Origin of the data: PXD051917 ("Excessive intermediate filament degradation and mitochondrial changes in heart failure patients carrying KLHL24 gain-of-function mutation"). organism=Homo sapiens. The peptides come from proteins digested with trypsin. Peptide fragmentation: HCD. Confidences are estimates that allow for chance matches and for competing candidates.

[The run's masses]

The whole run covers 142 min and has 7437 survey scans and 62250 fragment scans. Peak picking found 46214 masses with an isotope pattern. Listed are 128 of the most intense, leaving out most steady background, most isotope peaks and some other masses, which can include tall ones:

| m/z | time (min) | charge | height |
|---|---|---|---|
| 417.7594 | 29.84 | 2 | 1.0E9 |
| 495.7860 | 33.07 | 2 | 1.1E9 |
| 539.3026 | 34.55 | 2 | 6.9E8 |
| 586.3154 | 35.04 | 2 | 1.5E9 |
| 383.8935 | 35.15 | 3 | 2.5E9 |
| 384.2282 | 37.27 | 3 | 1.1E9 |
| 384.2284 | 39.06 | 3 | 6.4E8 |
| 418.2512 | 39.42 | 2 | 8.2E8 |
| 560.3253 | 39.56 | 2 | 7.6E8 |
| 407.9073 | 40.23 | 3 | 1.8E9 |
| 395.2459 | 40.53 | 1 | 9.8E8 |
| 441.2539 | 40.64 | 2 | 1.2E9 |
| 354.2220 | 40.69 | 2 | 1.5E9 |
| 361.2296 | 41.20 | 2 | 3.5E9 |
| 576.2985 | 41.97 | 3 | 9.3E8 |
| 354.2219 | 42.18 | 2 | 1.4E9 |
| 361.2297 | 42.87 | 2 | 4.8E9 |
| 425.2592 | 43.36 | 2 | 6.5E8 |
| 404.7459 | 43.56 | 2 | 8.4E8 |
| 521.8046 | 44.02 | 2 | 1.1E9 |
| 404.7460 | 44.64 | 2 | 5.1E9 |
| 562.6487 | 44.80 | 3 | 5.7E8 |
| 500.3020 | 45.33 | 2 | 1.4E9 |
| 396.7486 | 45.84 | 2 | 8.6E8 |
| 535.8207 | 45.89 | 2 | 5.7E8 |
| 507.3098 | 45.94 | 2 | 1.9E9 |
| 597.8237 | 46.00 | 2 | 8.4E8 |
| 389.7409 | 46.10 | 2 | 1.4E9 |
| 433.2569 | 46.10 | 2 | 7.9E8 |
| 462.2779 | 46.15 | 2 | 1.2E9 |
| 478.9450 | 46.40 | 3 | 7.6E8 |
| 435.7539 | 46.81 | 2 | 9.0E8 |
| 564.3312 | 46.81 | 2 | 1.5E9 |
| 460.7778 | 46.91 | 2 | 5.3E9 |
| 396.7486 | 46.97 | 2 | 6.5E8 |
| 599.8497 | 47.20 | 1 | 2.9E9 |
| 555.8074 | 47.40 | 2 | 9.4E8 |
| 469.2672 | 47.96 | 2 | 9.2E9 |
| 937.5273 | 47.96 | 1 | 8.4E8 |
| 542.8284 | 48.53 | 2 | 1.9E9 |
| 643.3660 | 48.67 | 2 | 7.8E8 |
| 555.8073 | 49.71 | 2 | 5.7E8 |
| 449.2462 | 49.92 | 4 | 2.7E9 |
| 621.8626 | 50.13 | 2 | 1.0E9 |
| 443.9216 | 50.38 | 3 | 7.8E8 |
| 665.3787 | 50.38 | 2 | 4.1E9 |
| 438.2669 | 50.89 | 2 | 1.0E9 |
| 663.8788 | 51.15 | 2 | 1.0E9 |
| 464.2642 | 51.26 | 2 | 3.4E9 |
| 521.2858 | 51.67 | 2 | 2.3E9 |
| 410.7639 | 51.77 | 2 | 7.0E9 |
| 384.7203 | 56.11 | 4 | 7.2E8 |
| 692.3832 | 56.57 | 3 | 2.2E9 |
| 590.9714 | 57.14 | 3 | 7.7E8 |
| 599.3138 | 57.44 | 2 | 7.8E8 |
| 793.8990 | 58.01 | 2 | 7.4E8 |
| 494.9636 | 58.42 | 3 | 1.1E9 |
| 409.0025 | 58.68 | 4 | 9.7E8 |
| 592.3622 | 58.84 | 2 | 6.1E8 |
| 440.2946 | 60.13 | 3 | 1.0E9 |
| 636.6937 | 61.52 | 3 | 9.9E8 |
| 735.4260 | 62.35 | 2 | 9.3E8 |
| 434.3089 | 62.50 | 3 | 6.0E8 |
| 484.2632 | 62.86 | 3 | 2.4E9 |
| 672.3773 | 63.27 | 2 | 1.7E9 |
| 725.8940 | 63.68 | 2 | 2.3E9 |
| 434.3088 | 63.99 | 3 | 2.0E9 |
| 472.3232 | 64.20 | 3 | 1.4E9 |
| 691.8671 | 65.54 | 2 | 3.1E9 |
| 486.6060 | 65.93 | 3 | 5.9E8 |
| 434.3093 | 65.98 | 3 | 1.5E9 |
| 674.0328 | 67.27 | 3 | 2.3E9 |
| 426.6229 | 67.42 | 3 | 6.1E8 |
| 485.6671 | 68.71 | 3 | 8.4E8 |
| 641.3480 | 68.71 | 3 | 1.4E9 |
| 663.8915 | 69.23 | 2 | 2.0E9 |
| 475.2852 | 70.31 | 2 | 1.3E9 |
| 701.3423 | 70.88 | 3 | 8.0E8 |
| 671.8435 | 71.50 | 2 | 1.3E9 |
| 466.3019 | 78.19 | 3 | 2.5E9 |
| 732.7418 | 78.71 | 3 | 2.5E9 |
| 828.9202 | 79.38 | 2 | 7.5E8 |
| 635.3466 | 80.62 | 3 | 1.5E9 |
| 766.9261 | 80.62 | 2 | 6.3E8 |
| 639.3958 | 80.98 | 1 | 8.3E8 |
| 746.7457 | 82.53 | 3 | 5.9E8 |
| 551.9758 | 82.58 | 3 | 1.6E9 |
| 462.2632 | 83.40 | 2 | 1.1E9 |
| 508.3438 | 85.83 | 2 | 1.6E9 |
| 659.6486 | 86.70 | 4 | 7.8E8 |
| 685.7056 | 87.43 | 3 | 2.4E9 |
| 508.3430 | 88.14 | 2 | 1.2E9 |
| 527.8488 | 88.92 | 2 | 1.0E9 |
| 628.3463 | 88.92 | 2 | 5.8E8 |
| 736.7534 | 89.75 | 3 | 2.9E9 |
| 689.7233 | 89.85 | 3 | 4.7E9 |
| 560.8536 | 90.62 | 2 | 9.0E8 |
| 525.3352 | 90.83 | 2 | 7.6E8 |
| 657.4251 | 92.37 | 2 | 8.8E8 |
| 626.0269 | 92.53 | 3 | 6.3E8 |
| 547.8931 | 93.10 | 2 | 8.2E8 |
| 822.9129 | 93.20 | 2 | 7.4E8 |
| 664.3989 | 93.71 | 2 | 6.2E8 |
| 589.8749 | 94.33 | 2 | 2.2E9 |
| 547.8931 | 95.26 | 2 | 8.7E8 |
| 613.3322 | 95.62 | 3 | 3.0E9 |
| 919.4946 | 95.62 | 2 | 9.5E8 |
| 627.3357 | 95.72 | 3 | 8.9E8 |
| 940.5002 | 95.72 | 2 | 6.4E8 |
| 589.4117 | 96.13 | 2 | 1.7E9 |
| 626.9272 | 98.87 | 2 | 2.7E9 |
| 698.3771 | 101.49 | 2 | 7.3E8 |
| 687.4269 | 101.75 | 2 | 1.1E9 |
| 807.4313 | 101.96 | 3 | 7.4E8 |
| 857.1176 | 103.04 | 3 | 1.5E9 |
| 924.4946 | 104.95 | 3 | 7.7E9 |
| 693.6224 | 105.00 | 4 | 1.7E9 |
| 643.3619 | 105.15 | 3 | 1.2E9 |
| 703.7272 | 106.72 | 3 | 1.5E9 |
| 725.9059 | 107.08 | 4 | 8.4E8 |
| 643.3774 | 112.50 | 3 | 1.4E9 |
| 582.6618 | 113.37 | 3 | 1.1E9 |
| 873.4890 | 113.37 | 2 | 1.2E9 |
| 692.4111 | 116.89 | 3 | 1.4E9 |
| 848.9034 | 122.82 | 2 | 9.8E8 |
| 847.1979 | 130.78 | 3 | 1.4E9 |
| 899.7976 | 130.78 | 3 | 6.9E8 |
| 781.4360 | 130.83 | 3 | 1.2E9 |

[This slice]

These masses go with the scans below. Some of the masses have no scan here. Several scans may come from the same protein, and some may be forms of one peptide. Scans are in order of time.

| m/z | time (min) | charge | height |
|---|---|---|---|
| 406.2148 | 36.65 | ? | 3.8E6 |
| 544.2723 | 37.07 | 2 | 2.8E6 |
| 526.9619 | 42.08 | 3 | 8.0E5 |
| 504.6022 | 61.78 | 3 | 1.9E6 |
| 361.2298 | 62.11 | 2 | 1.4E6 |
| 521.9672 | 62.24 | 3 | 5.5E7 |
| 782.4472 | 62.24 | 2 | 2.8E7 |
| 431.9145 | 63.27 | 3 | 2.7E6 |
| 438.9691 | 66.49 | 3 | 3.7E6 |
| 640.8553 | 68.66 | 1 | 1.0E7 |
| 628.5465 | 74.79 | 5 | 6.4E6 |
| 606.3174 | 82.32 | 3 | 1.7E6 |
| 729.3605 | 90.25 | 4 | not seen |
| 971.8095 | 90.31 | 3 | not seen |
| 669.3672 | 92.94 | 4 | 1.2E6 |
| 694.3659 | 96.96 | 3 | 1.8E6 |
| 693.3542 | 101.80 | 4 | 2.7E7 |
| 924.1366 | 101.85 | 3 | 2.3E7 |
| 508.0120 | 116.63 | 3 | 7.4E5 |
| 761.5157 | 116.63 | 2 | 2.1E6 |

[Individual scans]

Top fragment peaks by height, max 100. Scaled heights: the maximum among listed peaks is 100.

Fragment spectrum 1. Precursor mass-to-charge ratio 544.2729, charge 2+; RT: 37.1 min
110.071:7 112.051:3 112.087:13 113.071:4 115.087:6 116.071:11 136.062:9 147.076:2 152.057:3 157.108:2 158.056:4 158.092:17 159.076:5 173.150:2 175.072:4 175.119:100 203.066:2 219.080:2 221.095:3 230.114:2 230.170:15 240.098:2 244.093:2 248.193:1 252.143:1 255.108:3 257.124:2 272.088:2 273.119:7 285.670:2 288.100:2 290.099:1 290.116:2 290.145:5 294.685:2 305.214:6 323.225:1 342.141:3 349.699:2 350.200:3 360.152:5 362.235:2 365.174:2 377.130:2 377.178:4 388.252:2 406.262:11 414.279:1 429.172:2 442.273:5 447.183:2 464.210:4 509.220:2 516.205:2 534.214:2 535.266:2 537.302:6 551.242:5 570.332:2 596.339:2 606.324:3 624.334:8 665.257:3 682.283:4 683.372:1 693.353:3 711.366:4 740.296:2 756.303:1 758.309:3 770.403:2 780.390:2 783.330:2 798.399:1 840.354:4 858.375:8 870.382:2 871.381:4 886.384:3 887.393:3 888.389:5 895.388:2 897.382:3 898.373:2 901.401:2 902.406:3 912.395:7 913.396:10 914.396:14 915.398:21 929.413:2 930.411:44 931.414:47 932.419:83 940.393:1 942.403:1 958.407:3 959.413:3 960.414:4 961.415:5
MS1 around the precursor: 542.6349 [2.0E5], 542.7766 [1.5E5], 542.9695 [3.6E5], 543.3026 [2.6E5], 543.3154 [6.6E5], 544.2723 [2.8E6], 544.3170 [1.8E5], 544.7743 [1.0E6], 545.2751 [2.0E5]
Possible peptides:
#1 [+304.2071]-TMSSSDR | secure, 99%
Source protein: Transcription initiation factor IIB (GTF2B, Q00403)
Peak annotations:
112.087,immonium R-NH3
157.108,y1-H2O
158.092,y1-NH3
175.119,y1
272.088,int SSD-H2O
273.119,y2-NH3
290.099,int SSD
290.145,y2
305.214,tag ion
360.152,y3-NH3
377.130,int SSSD
377.178,y3
406.262,b1
447.183,y4-NH3
464.210,y4
534.214,y5-NH3
535.266,precursor-H2O²⁺
537.302,b2
551.242,y5
596.339,a3
606.324,b3-H2O
624.334,b3
665.257,y6-NH3
682.283,y6
683.372,a4
693.353,b4-H2O
711.366,b4
770.403,a5
780.390,b5-H2O
798.399,b5

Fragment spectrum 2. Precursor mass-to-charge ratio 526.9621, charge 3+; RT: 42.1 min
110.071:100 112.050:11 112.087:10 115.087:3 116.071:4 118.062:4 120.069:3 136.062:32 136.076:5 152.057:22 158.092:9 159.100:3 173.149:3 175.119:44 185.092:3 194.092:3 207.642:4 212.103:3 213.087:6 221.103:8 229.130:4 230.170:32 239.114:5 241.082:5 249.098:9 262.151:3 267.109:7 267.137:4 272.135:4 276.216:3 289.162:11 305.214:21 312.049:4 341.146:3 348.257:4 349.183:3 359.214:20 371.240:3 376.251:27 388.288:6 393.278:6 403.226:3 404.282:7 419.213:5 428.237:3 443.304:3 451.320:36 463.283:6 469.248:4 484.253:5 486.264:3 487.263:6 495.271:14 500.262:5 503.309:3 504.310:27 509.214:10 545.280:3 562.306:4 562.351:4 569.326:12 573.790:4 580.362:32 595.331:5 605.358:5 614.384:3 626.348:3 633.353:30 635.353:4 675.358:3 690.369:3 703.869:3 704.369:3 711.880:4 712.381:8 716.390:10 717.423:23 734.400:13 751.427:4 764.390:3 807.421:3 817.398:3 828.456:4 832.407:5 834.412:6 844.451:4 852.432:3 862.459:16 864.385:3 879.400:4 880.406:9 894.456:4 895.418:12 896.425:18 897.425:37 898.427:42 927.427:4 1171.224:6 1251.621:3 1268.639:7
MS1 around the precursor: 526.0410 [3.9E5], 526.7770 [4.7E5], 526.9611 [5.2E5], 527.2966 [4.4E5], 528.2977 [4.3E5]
Possible peptides:
#1 [+304.2071]-AQETQHEK[+304.2071] | secure, 99%
Source protein: 26S proteasome non-ATPase regulatory subunit 1 (PSMD1, Q99460)
Peak annotations:
110.071,immonium H
305.214,tag ion
348.257,a1
359.214,y3²⁺
376.251,b1
451.320,y1
500.262,b6²⁺
504.310,b2
562.351,y2-H2O
580.362,y2
605.358,a3
633.353,b3
716.390,b4-H2O
717.423,y3
734.400,b4
828.456,y4-NH3
844.451,b5-H2O
862.459,b5

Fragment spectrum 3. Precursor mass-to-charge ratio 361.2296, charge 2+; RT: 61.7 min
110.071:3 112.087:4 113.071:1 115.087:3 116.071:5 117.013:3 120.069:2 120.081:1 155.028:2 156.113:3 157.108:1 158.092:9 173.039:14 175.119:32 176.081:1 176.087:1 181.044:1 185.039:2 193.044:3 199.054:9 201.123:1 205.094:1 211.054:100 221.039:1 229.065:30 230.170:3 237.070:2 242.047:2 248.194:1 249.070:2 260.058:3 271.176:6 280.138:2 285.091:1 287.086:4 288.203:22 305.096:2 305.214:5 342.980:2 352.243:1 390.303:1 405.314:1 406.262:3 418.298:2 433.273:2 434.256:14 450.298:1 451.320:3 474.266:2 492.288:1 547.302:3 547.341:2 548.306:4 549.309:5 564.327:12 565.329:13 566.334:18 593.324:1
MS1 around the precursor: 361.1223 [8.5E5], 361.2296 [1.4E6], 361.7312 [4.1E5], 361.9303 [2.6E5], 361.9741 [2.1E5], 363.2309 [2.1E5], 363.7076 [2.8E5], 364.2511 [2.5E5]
Possible peptides: unidentified

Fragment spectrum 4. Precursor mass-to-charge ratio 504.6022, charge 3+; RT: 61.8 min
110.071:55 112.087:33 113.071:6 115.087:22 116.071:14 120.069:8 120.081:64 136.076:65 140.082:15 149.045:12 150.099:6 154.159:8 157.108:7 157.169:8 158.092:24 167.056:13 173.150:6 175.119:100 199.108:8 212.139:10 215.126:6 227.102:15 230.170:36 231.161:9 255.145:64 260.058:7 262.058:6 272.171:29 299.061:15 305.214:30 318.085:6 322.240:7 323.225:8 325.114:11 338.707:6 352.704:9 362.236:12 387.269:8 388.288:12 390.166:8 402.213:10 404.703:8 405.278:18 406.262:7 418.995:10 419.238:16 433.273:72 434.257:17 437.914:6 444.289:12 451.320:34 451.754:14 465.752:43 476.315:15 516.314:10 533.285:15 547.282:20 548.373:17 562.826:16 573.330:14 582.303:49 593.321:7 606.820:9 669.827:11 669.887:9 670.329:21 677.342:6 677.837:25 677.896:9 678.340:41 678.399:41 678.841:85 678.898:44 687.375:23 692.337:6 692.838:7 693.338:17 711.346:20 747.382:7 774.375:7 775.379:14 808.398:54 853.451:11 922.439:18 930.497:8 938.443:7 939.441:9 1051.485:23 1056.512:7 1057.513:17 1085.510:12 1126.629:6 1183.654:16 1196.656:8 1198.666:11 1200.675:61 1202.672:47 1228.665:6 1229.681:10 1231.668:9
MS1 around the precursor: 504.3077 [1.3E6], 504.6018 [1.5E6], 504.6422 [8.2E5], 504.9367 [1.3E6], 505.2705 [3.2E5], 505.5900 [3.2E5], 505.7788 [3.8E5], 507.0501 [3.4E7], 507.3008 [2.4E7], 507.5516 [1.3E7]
Possible peptides:
#1 [+304.2071]-RENPEYFPR | secure, 99%
Source protein: Mitochondrial dynamics protein MIEF1 (MIEF1, Q9NQG6)
Peak annotations:
112.087,immonium R-NH3
120.081,immonium F
136.076,immonium Y
157.108,y1-H2O
158.092,y1-NH3
175.119,y1
231.161,b1²⁺
255.145,y2-NH3
272.171,y2
305.214,tag ion
352.704,b3²⁺
390.166,int PEY
402.213,y3-NH3
404.703,y6²⁺
419.238,y3
465.752,b5²⁺
547.282,b6²⁺
573.330,b2-NH3
582.303,y4
687.375,b3-NH3
693.338,y5-H2O
711.346,y5
808.398,y6
922.439,y7
930.497,b5
1051.485,y8

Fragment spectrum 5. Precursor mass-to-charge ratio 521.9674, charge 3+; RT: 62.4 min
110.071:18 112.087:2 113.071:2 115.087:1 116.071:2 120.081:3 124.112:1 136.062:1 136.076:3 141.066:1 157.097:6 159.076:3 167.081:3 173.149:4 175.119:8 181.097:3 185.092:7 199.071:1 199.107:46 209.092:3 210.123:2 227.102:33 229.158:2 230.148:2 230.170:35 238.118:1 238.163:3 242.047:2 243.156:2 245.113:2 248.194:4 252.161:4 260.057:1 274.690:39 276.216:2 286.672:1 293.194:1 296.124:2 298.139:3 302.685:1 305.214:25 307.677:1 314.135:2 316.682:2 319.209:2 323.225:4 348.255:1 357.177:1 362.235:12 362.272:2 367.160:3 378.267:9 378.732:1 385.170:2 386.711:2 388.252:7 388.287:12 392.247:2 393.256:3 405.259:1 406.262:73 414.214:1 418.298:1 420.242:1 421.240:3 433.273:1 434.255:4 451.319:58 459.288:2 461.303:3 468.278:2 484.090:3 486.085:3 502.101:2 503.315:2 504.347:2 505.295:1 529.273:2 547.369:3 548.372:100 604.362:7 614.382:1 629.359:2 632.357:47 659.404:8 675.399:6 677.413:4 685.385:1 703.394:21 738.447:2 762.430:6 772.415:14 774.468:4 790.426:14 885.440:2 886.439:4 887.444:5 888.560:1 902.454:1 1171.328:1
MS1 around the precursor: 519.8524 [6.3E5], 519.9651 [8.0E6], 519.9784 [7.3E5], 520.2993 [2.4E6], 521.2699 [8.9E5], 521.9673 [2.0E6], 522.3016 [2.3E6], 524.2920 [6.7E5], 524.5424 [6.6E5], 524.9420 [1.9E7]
Possible peptides:
#1 [+304.2071]-TPEASPEPK[+304.2071] | secure, 99%
Source protein: 26S proteasome non-ATPase regulatory subunit 1 (PSMD1, Q99460)
Peak annotations:
141.066,int AS-H2O
157.097,int SP-CO
159.076,int AS
167.081,int SP-H2O
185.092,int SP
199.107,int PE-CO
209.092,int PE-H2O
227.102,int PE
274.690,y2²⁺
296.124,int SPE-H2O
298.139,int PEA
305.214,tag ion
314.135,int SPE
378.267,a1
378.732,y4-H2O²⁺
385.170,int PEAS
406.262,b1
451.319,y1
503.315,b2
548.372,y2
604.362,a3
632.357,b3
659.404,y3-H2O
675.399,a4
677.413,y3
685.385,b4-H2O
703.394,b4
762.430,a5
772.415,b5-H2O
774.468,y4
790.426,b5

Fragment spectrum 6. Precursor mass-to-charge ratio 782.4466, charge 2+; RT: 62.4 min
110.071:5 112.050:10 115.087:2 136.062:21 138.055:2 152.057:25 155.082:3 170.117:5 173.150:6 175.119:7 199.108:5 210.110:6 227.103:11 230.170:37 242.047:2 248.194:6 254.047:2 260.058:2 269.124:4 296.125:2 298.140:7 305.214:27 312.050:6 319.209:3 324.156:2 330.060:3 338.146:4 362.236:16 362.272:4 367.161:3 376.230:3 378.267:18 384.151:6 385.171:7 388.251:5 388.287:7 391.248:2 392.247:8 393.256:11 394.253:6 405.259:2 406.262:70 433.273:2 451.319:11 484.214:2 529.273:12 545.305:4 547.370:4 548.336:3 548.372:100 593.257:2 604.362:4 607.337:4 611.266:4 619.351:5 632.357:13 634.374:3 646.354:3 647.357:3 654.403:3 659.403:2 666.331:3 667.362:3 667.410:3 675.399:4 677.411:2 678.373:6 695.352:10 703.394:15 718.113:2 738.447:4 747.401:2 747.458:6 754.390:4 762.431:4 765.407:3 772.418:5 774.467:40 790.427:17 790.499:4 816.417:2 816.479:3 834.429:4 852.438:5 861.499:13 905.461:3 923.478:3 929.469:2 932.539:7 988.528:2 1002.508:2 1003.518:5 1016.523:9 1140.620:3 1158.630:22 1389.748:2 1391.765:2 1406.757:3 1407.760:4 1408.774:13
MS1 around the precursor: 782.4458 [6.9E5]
The same neutral mass as scan 5, in a different charge state and at about the same time. The peaks in common include that scan's b1, b3, b4, b5, y1, y2, y3 and y4.
Possible peptides:
#1 [+304.2071]-TPEASPEPK[+304.2071] | secure, 99%
Source protein: 26S proteasome non-ATPase regulatory subunit 1 (PSMD1, Q99460)
Peak annotations:
199.108,int PE-CO
227.103,int PE
298.140,int PEA
305.214,tag ion
324.156,int PEP
378.267,a1
385.171,int PEAS
406.262,b1
451.319,y1
548.372,y2
604.362,a3
611.266,int PEASPE
632.357,b3
659.403,y3-H2O
675.399,a4
677.411,y3
703.394,b4
762.431,a5
772.418,b5-H2O
774.467,y4
790.427,b5
861.499,y5
932.539,y6
988.528,a7
1016.523,b7
1140.620,y8-H2O
1158.630,y8

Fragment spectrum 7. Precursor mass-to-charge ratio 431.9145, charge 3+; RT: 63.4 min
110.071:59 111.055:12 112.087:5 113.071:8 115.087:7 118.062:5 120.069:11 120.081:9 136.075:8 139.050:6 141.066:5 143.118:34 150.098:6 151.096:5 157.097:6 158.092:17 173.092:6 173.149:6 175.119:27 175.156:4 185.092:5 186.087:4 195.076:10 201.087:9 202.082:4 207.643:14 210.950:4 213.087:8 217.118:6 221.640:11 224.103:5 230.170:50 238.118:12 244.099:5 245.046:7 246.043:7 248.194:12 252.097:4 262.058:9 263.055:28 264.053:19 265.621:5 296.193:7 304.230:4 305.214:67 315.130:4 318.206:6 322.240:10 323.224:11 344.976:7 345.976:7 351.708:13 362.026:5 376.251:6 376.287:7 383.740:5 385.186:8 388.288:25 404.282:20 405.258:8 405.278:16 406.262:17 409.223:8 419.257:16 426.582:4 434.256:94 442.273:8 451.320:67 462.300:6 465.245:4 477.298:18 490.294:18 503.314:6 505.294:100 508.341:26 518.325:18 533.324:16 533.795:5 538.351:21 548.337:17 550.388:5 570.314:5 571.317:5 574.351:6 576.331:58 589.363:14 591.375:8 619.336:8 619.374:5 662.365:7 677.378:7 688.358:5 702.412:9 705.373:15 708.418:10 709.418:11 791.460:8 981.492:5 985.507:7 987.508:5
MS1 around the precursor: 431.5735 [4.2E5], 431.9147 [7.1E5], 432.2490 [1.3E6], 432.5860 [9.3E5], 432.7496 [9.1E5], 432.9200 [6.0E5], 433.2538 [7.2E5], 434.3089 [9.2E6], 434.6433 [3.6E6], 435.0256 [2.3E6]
Possible peptides: none found

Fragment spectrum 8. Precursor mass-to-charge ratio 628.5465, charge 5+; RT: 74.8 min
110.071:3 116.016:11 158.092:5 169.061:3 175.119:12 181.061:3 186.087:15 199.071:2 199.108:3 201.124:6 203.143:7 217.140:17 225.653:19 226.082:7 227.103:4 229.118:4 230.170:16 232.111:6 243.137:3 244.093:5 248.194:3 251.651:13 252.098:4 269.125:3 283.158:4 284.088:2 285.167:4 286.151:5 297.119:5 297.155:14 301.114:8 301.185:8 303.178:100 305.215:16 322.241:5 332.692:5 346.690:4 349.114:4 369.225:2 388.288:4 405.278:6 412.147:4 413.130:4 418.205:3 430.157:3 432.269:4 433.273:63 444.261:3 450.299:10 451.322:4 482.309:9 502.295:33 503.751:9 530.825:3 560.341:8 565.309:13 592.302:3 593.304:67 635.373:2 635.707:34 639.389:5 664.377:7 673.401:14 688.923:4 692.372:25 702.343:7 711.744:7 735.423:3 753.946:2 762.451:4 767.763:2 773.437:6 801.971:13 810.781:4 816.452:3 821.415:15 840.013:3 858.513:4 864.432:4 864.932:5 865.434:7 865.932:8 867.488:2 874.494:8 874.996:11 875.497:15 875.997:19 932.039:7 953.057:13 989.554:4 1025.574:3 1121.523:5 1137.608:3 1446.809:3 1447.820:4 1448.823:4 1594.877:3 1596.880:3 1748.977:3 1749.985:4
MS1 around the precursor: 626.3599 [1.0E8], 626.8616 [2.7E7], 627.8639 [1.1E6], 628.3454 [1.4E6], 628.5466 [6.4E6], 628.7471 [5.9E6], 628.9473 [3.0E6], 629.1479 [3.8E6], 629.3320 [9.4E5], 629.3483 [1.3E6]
Possible peptides:
#1 [+304.2071]-QC[+57.0215]VENADLPEGEK[+304.2071]K[+304.2071]PIDQR | secure, 99%
Source protein: 26S proteasome non-ATPase regulatory subunit 1 (PSMD1, Q99460)
Peak annotations:
158.092,y1-NH3
175.119,y1
186.087,int NA
199.108,int PE-CO
201.124,int VE-CO
226.082,int EN-H2O
227.103,int PE
229.118,int VE
244.093,int EN
285.167,y2-H2O
286.151,y2-NH3
301.114,int NAD
303.178,y2
305.215,tag ion
405.278,a1
418.205,y3
430.157,int ENAD
433.273,b1
530.825,y6²⁺
560.341,y9³⁺
565.309,a2
593.304,b2
635.707,y11³⁺
664.377,a3
673.401,y12³⁺
692.372,b3
711.744,y13³⁺
735.423,y14³⁺
773.437,y15³⁺
816.452,y16³⁺
821.415,b4
840.013,y9²⁺
953.057,y11²⁺
1121.523,b7

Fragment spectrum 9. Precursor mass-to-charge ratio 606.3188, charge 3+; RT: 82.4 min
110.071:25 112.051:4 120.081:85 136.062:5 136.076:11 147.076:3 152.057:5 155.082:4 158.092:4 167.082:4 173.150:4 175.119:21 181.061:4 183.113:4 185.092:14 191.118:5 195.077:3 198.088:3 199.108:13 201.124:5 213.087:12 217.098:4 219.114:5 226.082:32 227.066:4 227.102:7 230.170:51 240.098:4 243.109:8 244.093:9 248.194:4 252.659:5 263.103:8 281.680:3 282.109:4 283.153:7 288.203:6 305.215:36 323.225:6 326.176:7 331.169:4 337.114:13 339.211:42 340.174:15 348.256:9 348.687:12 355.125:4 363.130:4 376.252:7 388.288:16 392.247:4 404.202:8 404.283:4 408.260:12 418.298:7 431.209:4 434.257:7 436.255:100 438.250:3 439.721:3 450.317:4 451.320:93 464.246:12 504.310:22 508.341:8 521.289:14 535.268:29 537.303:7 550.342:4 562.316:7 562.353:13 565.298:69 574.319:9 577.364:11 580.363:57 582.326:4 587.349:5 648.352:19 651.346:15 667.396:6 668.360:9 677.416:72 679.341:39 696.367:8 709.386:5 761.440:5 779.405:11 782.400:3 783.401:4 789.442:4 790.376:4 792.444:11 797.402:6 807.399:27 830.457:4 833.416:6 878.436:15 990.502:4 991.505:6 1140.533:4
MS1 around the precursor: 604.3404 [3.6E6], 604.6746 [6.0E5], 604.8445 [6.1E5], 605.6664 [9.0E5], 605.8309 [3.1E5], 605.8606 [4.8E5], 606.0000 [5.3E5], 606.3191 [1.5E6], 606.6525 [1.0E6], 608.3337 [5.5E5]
Possible peptides:
#1 [+304.2071]-MENQAFDPEK[+304.2071] | secure, 99%
Source protein: Translocating chain-associated membrane protein 2 (TRAM2, Q15035)
Peak annotations:
120.081,immonium F
185.092,int DP-CO
191.118,int AF-CO
199.108,int PE-CO
213.087,int DP
219.114,int AF
226.082,int EN-H2O
227.102,int PE
243.109,int NQ
244.093,int EN
263.103,int FD
281.680,y2-H2O²⁺
305.215,tag ion
339.211,y3²⁺
408.260,a1
436.255,b1
451.320,y1
537.303,a2
562.353,y2-H2O
565.298,b2
580.363,y2
651.346,a3
677.416,y3
679.341,b3
779.405,a4
790.376,b4-NH3
792.444,y4
807.399,b4
878.436,b5
1140.533,b7

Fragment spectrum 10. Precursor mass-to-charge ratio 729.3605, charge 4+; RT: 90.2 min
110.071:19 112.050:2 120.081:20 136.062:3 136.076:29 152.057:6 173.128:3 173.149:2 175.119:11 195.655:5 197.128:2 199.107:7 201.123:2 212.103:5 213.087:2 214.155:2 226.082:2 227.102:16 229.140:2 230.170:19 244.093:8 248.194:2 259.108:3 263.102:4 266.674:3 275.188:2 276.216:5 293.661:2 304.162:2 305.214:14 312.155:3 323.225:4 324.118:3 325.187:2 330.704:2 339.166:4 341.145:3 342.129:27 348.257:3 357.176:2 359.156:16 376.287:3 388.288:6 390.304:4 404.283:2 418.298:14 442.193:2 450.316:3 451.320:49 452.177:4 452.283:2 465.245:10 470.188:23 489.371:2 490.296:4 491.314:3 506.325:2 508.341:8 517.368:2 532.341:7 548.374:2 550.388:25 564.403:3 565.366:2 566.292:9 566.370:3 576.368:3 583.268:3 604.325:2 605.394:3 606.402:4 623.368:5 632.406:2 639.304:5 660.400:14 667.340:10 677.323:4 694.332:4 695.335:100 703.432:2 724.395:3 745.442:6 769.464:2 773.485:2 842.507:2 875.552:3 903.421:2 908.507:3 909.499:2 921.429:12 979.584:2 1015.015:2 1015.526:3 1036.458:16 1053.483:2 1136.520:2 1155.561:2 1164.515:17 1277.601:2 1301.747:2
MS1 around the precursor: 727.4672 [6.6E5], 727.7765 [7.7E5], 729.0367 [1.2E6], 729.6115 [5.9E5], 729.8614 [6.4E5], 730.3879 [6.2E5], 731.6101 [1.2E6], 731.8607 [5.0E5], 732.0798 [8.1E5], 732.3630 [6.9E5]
Possible peptides:
#1 [+304.2071]-INQISLDESGEHMGVC[+57.0215]SEDGK[+304.2071] via the M+1 peak | probable, 90%
Source protein: Vacuolar protein sorting-associated protein 41 homolog (VPS41, P49754)
Peak annotations:
110.071,immonium H
305.214,tag ion
390.304,a1
418.298,b1
451.320,y1
491.314,y2-NH3
508.341,y2
532.341,b2
623.368,y3
632.406,a3
660.400,b3
773.485,b4
842.507,b5-H2O
1155.561,y8

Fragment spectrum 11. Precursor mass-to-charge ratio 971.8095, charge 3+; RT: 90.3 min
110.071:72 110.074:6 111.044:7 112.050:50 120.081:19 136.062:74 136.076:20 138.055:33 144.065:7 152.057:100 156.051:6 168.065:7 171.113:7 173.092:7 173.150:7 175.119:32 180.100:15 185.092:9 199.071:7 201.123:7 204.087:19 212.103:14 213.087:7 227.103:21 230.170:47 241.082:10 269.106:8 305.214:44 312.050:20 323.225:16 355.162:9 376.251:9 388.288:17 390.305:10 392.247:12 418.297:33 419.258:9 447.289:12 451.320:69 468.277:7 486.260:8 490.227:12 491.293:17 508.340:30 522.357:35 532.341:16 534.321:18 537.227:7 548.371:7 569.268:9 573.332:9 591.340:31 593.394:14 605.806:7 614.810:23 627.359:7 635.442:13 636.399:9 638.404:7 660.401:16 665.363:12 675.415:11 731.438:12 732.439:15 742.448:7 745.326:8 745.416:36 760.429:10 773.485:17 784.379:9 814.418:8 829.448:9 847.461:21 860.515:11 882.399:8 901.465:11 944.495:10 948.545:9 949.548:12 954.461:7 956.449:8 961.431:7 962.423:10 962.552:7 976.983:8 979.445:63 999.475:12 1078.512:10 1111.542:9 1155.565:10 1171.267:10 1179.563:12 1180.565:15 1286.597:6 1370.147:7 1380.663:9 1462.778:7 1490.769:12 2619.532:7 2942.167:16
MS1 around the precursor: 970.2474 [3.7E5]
Possible peptides:
#1 [+304.2071]-INQISLDESGEHMGVC[+57.0215]SEDGK[+304.2071] | secure, 98%
Source protein: Vacuolar protein sorting-associated protein 41 homolog (VPS41, P49754)
Peak annotations:
110.071,immonium H
305.214,tag ion
390.305,a1
418.297,b1
451.320,y1
508.340,y2
532.341,b2
660.401,b3
773.485,b4
814.418,b12²⁺
860.515,b5
999.475,y6
1155.565,y8
1286.597,y9
1462.778,a11
1490.769,b11
Probably co-isolated: [+304.2071]-AASGPGPEQEASFTVTVPPSEGSSYR (3+, m/z 971.48): y1 175.119, b2 447.289, b3 534.321, y5 569.268, b4 591.340, b6 745.416, y8 882.399, y9 979.445, y10 1078.512, y11 1179.563

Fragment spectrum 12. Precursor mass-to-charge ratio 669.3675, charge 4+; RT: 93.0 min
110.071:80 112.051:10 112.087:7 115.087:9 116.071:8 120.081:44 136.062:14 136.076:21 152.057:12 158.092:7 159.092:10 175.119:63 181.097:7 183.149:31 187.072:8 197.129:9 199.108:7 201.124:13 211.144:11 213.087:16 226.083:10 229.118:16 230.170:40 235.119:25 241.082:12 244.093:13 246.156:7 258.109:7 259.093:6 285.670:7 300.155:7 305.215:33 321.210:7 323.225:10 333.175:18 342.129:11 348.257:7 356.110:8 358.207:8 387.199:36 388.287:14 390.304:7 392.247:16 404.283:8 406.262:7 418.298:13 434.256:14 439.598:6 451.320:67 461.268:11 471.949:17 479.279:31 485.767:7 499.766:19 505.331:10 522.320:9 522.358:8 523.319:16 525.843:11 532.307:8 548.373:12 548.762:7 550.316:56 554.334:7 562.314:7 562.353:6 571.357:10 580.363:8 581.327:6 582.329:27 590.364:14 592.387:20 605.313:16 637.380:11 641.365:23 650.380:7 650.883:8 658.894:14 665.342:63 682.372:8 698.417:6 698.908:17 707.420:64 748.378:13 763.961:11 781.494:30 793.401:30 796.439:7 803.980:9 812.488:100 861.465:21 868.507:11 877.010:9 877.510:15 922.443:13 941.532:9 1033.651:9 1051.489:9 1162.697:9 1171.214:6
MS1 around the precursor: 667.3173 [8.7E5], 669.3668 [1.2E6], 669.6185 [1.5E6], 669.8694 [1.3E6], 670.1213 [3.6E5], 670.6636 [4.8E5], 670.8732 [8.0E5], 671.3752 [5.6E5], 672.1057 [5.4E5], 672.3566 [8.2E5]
Possible peptides:
#1 [+304.2071]-SSADQEEPLPHELRPLPVLSR | secure, 99%
Source protein: Germinal-center associated nuclear protein (MCM3AP, O60318)
Peak annotations:
110.071,immonium H
112.087,immonium R-NH3
158.092,y1-NH3
175.119,y1
183.149,int PL-CO
187.072,int AD
197.129,int PV
201.124,int LS
211.144,int PL
235.119,int PH
241.082,int EE-H2O
244.093,int DQ
258.109,int QE
259.093,int EE
305.215,tag ion
358.207,y3-NH3
392.247,b1
439.598,y11³⁺
461.268,b2-H2O
471.949,y12³⁺
479.279,b2
522.320,a3
525.843,y9²⁺
532.307,b3-H2O
550.316,b3
554.334,y5-NH3
571.357,y5
590.364,y10²⁺
650.380,y11-NH3²⁺
650.883,y11-NH3²⁺+i
658.894,y11²⁺
665.342,b4
698.417,y12-H2O²⁺
698.908,y12-NH3²⁺
707.420,y12²⁺
748.378,b11²⁺
763.961,y13²⁺
781.494,y7
793.401,b5
803.980,y14-NH3²⁺
812.488,y14²⁺
877.010,y15²⁺
877.510,y15²⁺+i
922.443,b6
941.532,y16²⁺
1033.651,y9-NH3
1051.489,b7
1162.697,y10-NH3

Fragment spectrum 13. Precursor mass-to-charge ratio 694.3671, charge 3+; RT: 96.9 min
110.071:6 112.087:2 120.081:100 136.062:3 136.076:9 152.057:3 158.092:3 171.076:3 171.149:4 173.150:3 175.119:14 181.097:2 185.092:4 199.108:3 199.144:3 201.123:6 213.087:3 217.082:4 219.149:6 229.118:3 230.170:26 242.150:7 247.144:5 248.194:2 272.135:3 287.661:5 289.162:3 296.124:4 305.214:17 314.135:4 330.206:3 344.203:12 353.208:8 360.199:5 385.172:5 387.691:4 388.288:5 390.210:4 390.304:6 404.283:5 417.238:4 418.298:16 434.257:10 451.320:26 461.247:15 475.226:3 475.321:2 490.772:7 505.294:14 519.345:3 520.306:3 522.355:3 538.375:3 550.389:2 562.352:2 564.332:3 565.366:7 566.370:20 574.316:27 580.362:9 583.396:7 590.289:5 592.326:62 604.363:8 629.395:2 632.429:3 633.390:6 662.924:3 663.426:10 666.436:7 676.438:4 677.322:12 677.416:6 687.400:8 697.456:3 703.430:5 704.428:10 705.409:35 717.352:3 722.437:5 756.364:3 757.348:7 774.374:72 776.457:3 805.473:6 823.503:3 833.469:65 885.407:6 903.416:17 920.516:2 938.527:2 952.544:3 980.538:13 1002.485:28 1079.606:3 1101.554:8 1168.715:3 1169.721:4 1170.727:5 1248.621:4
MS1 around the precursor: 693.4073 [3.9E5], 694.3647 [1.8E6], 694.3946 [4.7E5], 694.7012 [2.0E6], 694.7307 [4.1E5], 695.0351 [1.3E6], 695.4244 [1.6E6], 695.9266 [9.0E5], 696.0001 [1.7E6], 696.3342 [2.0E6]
Possible peptides:
#1 [+304.2071]-EASLQFVVEPSEATNR | secure, 99%
Source protein: Centromere protein C (CENPC, Q03188)
Peak annotations:
112.087,immonium R-NH3
120.081,immonium F
158.092,y1-NH3
171.149,int VV-CO
175.119,y1
185.092,int PS
199.144,int VV
201.123,int SL
217.082,int SE
219.149,int FV-CO
229.118,int VE
242.150,int LQ
247.144,int FV
272.135,y2-NH3
289.162,y2
296.124,int EPS-H2O
305.214,tag ion
314.135,int EPS
385.172,int PSEA
387.691,y7²⁺
390.210,y3
434.257,b1
461.247,y4
505.294,b2
564.332,a3
574.316,b3-H2O
590.289,y5
592.326,b3
677.322,y6
677.416,a4
687.400,b4-H2O
705.409,b4
756.364,y7-H2O
757.348,y7-NH3
774.374,y7
805.473,a5
833.469,b5
885.407,y8-H2O
903.416,y8
952.544,a6
980.538,b6
1002.485,y9
1079.606,b7
1101.554,y10
1248.621,y11

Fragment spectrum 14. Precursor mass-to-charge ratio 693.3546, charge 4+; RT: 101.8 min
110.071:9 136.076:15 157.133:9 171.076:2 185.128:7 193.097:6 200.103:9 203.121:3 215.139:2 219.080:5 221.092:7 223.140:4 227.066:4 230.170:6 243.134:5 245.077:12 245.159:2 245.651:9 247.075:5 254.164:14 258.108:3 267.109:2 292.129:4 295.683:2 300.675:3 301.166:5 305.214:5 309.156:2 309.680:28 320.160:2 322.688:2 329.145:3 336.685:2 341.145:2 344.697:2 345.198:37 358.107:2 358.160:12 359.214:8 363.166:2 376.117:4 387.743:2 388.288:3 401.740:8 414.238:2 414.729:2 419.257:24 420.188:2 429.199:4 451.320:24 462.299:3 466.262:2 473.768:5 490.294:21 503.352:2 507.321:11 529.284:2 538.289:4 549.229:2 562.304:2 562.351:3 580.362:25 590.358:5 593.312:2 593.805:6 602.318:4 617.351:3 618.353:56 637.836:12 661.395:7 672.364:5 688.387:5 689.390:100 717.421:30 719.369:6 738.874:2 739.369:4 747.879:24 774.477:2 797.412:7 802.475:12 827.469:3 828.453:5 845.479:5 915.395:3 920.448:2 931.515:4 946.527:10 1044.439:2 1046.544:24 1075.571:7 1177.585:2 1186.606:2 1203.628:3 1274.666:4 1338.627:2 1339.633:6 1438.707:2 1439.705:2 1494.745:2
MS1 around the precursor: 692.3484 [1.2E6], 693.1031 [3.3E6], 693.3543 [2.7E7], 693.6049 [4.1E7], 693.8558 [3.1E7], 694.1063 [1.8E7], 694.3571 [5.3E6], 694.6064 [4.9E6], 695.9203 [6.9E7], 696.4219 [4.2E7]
Compared with scan 2, this peptide measures about 1191.52 Da heavier. Shared peaks include scan 2's y1, y2, y3 and y3²⁺.
Possible peptides:
#1 [+304.2071]-NAQAIEDMVGYAQETQHEK[+304.2071] | secure, 99%
Source protein: 26S proteasome non-ATPase regulatory subunit 1 (PSMD1, Q99460)
Peak annotations:
110.071,immonium H
136.076,immonium Y
157.133,int AI-CO
185.128,int AI
193.097,int GY-CO
200.103,int AQ
215.139,int IE-CO
219.080,int DM-CO
221.092,int GY
227.066,int ED-H2O
243.134,int IE
245.077,int ED
247.075,int DM
258.108,int QE
267.109,int HE
292.129,int GYA
305.214,tag ion
320.160,int VGY
329.145,int AQE
358.107,int EDM-H2O
358.160,int IED
359.214,y3²⁺
363.166,int YAQ
376.117,int EDM
414.238,y4-H2O²⁺
414.729,y4-NH3²⁺
419.257,b1
420.188,int GYAQ
429.199,int AIED
451.320,y1
462.299,a2
473.768,y5²⁺
490.294,b2
529.284,y6-H2O²⁺
538.289,y6²⁺
562.351,y2-H2O
580.362,y2
590.358,a3
593.312,y7-H2O²⁺
593.805,y7-NH3²⁺
602.318,y7²⁺
618.353,b3
637.836,y8²⁺
661.395,a4
672.364,b4-NH3
689.390,b4
717.421,y3
719.369,y9²⁺
738.874,y10-H2O²⁺
739.369,y10-NH3²⁺
747.879,y10²⁺
774.477,a5
797.412,y11²⁺
802.475,b5
827.469,y4-H2O
828.453,y4-NH3
845.479,y4
920.448,y13²⁺
931.515,b6
946.527,y5
1046.544,b7
1075.571,y6
1177.585,b8
1186.606,y7-NH3
1203.628,y7
1274.666,y8
1494.745,y10

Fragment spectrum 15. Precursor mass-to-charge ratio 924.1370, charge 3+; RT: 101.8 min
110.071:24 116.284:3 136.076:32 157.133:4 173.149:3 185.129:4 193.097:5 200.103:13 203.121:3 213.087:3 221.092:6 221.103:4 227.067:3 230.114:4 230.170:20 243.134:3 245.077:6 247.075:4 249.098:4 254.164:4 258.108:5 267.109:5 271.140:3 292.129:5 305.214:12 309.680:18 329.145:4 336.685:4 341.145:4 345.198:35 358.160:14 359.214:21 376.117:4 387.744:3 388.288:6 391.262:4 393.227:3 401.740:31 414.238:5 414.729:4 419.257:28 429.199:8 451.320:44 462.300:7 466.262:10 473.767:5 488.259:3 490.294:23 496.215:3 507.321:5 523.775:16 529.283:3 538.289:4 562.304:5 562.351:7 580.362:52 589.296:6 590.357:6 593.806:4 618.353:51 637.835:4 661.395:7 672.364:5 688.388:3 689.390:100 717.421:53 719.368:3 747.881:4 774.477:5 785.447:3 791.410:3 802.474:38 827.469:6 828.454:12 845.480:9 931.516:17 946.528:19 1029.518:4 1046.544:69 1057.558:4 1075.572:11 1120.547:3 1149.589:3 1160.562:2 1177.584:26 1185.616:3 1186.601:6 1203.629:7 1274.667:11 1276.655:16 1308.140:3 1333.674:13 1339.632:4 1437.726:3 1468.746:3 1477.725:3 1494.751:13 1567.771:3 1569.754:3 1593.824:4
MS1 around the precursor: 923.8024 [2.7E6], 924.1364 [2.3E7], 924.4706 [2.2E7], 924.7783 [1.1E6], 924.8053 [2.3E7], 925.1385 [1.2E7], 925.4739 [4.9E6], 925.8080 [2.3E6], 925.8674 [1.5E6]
Same neutral mass as scan 14, in a different charge state and at about the same time. Recurring here: that scan's y6, y6²⁺, y7, y8, y8²⁺, y9²⁺, y10 and y10²⁺.
Possible peptides:
#1 [+304.2071]-NAQAIEDMVGYAQETQHEK[+304.2071] | secure, 99%
Source protein: 26S proteasome non-ATPase regulatory subunit 1 (PSMD1, Q99460)
Peak annotations:
110.071,immonium H
136.076,immonium Y
157.133,int AI-CO
185.129,int AI
193.097,int GY-CO
200.103,int AQ
221.092,int GY
227.067,int ED-H2O
230.114,int TQ
243.134,int IE
245.077,int ED
247.075,int DM
249.098,int HE-H2O
258.108,int QE
267.109,int HE
271.140,int AQA
292.129,int GYA
305.214,tag ion
329.145,int AQE
358.160,int IED
359.214,y3²⁺
376.117,int EDM
391.262,a1
414.238,y4-H2O²⁺
414.729,y4-NH3²⁺
419.257,b1
429.199,int AIED
451.320,y1
462.300,a2
473.767,y5²⁺
490.294,b2
496.215,int ETQH
529.283,y6-H2O²⁺
538.289,y6²⁺
562.351,y2-H2O
580.362,y2
590.357,a3
593.806,y7-NH3²⁺
618.353,b3
637.835,y8²⁺
661.395,a4
672.364,b4-NH3
689.390,b4
717.421,y3
719.368,y9²⁺
747.881,y10²⁺
774.477,a5
785.447,b5-NH3
802.474,b5
827.469,y4-H2O
828.454,y4-NH3
845.480,y4
931.516,b6
946.528,y5
1029.518,b7-NH3
1046.544,b7
1057.558,y6-H2O
1075.572,y6
1149.589,a8
1177.584,b8
1185.616,y7-H2O
1186.601,y7-NH3
1203.629,y7
1274.667,y8
1276.655,b9
1333.674,b10
1437.726,y9
1477.725,y10-NH3
1494.751,y10
1567.771,b12
1593.824,y11

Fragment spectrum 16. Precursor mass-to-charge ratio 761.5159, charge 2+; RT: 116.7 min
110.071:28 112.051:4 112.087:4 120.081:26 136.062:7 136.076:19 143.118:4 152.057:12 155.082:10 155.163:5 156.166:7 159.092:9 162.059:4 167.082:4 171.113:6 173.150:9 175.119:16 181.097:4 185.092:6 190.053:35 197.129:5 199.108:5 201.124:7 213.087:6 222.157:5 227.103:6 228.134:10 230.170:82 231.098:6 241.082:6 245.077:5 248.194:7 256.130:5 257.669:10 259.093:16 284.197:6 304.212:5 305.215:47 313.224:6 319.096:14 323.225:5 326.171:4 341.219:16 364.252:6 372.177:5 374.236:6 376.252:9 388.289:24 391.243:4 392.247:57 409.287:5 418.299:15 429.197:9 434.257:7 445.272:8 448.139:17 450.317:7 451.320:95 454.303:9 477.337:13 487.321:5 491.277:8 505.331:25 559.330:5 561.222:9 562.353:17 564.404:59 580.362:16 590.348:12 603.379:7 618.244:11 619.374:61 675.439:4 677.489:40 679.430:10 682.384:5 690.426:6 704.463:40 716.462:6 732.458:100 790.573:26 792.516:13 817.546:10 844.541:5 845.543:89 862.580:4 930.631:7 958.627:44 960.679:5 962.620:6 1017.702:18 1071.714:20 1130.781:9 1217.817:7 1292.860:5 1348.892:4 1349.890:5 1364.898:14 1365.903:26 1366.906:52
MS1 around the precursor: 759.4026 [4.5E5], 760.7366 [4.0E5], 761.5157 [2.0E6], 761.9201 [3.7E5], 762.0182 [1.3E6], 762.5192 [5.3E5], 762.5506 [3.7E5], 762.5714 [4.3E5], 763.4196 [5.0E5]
Possible peptides:
#1 [+304.2071]-SIGGIIILK[+304.2071] | secure, 99%
Source protein: 26S proteasome non-ATPase regulatory subunit 1 (PSMD1, Q99460)
Peak annotations:
143.118,int IG-CO
171.113,int IG
228.134,int IGG
284.197,int GII
305.215,tag ion
341.219,int IGGI
364.252,a1
392.247,b1
451.320,y1
477.337,a2
487.321,b2-H2O
505.331,b2
562.353,b3
564.404,y2
619.374,b4
677.489,y3
704.463,a5
732.458,b5
790.573,y4
817.546,a6
845.543,b6
930.631,a7
958.627,b7
960.679,y6
1017.702,y7
1071.714,b8
1130.781,y8

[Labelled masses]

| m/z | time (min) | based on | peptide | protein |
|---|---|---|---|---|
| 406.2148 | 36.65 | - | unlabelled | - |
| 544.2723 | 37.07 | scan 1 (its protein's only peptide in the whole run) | [+304.2071]-TMSSSDR | GTF2B (rests on one peptide) |
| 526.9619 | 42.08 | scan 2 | [+304.2071]-AQETQHEK[+304.2071] | PSMD1 |
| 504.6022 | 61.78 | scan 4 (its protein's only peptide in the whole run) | [+304.2071]-RENPEYFPR | MIEF1 (rests on one peptide) |
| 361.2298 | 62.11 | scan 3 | unlabelled | - |
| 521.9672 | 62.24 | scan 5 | [+304.2071]-TPEASPEPK[+304.2071] | PSMD1 |
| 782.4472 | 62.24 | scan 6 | [+304.2071]-TPEASPEPK[+304.2071] | PSMD1 |
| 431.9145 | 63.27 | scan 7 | unlabelled | - |
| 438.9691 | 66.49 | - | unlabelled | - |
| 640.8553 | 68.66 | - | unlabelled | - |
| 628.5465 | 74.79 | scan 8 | [+304.2071]-QC[+57.0215]VENADLPEGEK[+304.2071]K[+304.2071]PIDQR | PSMD1 |
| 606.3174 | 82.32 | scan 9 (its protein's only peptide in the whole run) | [+304.2071]-MENQAFDPEK[+304.2071] | TRAM2 (rests on one peptide) |
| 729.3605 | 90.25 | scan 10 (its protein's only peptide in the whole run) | [+304.2071]-INQISLDESGEHMGVC[+57.0215]SEDGK[+304.2071] via the M+1 peak | VPS41 (rests on one peptide) |
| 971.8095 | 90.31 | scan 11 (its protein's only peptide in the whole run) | [+304.2071]-INQISLDESGEHMGVC[+57.0215]SEDGK[+304.2071] | VPS41 (rests on one peptide) |
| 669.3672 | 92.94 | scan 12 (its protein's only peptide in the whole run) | [+304.2071]-SSADQEEPLPHELRPLPVLSR | MCM3AP (rests on one peptide) |
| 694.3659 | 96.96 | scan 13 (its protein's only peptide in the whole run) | [+304.2071]-EASLQFVVEPSEATNR | CENPC (rests on one peptide) |
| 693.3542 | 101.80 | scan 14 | [+304.2071]-NAQAIEDMVGYAQETQHEK[+304.2071] | PSMD1 |
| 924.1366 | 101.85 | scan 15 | [+304.2071]-NAQAIEDMVGYAQETQHEK[+304.2071] | PSMD1 |
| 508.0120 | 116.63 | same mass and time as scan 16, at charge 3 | [+304.2071]-SIGGIIILK[+304.2071] | PSMD1 |
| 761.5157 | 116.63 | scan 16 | [+304.2071]-SIGGIIILK[+304.2071] | PSMD1 |

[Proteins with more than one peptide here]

- Scans 2, 5, 6, 8, 14, 15 and 16: 5 peptides of 26S proteasome non-ATPase regulatory subunit 1 (PSMD1, Q99460). These scans cover residues 111-129, 311-319, 525-543 and 907-915 of its 953 residues.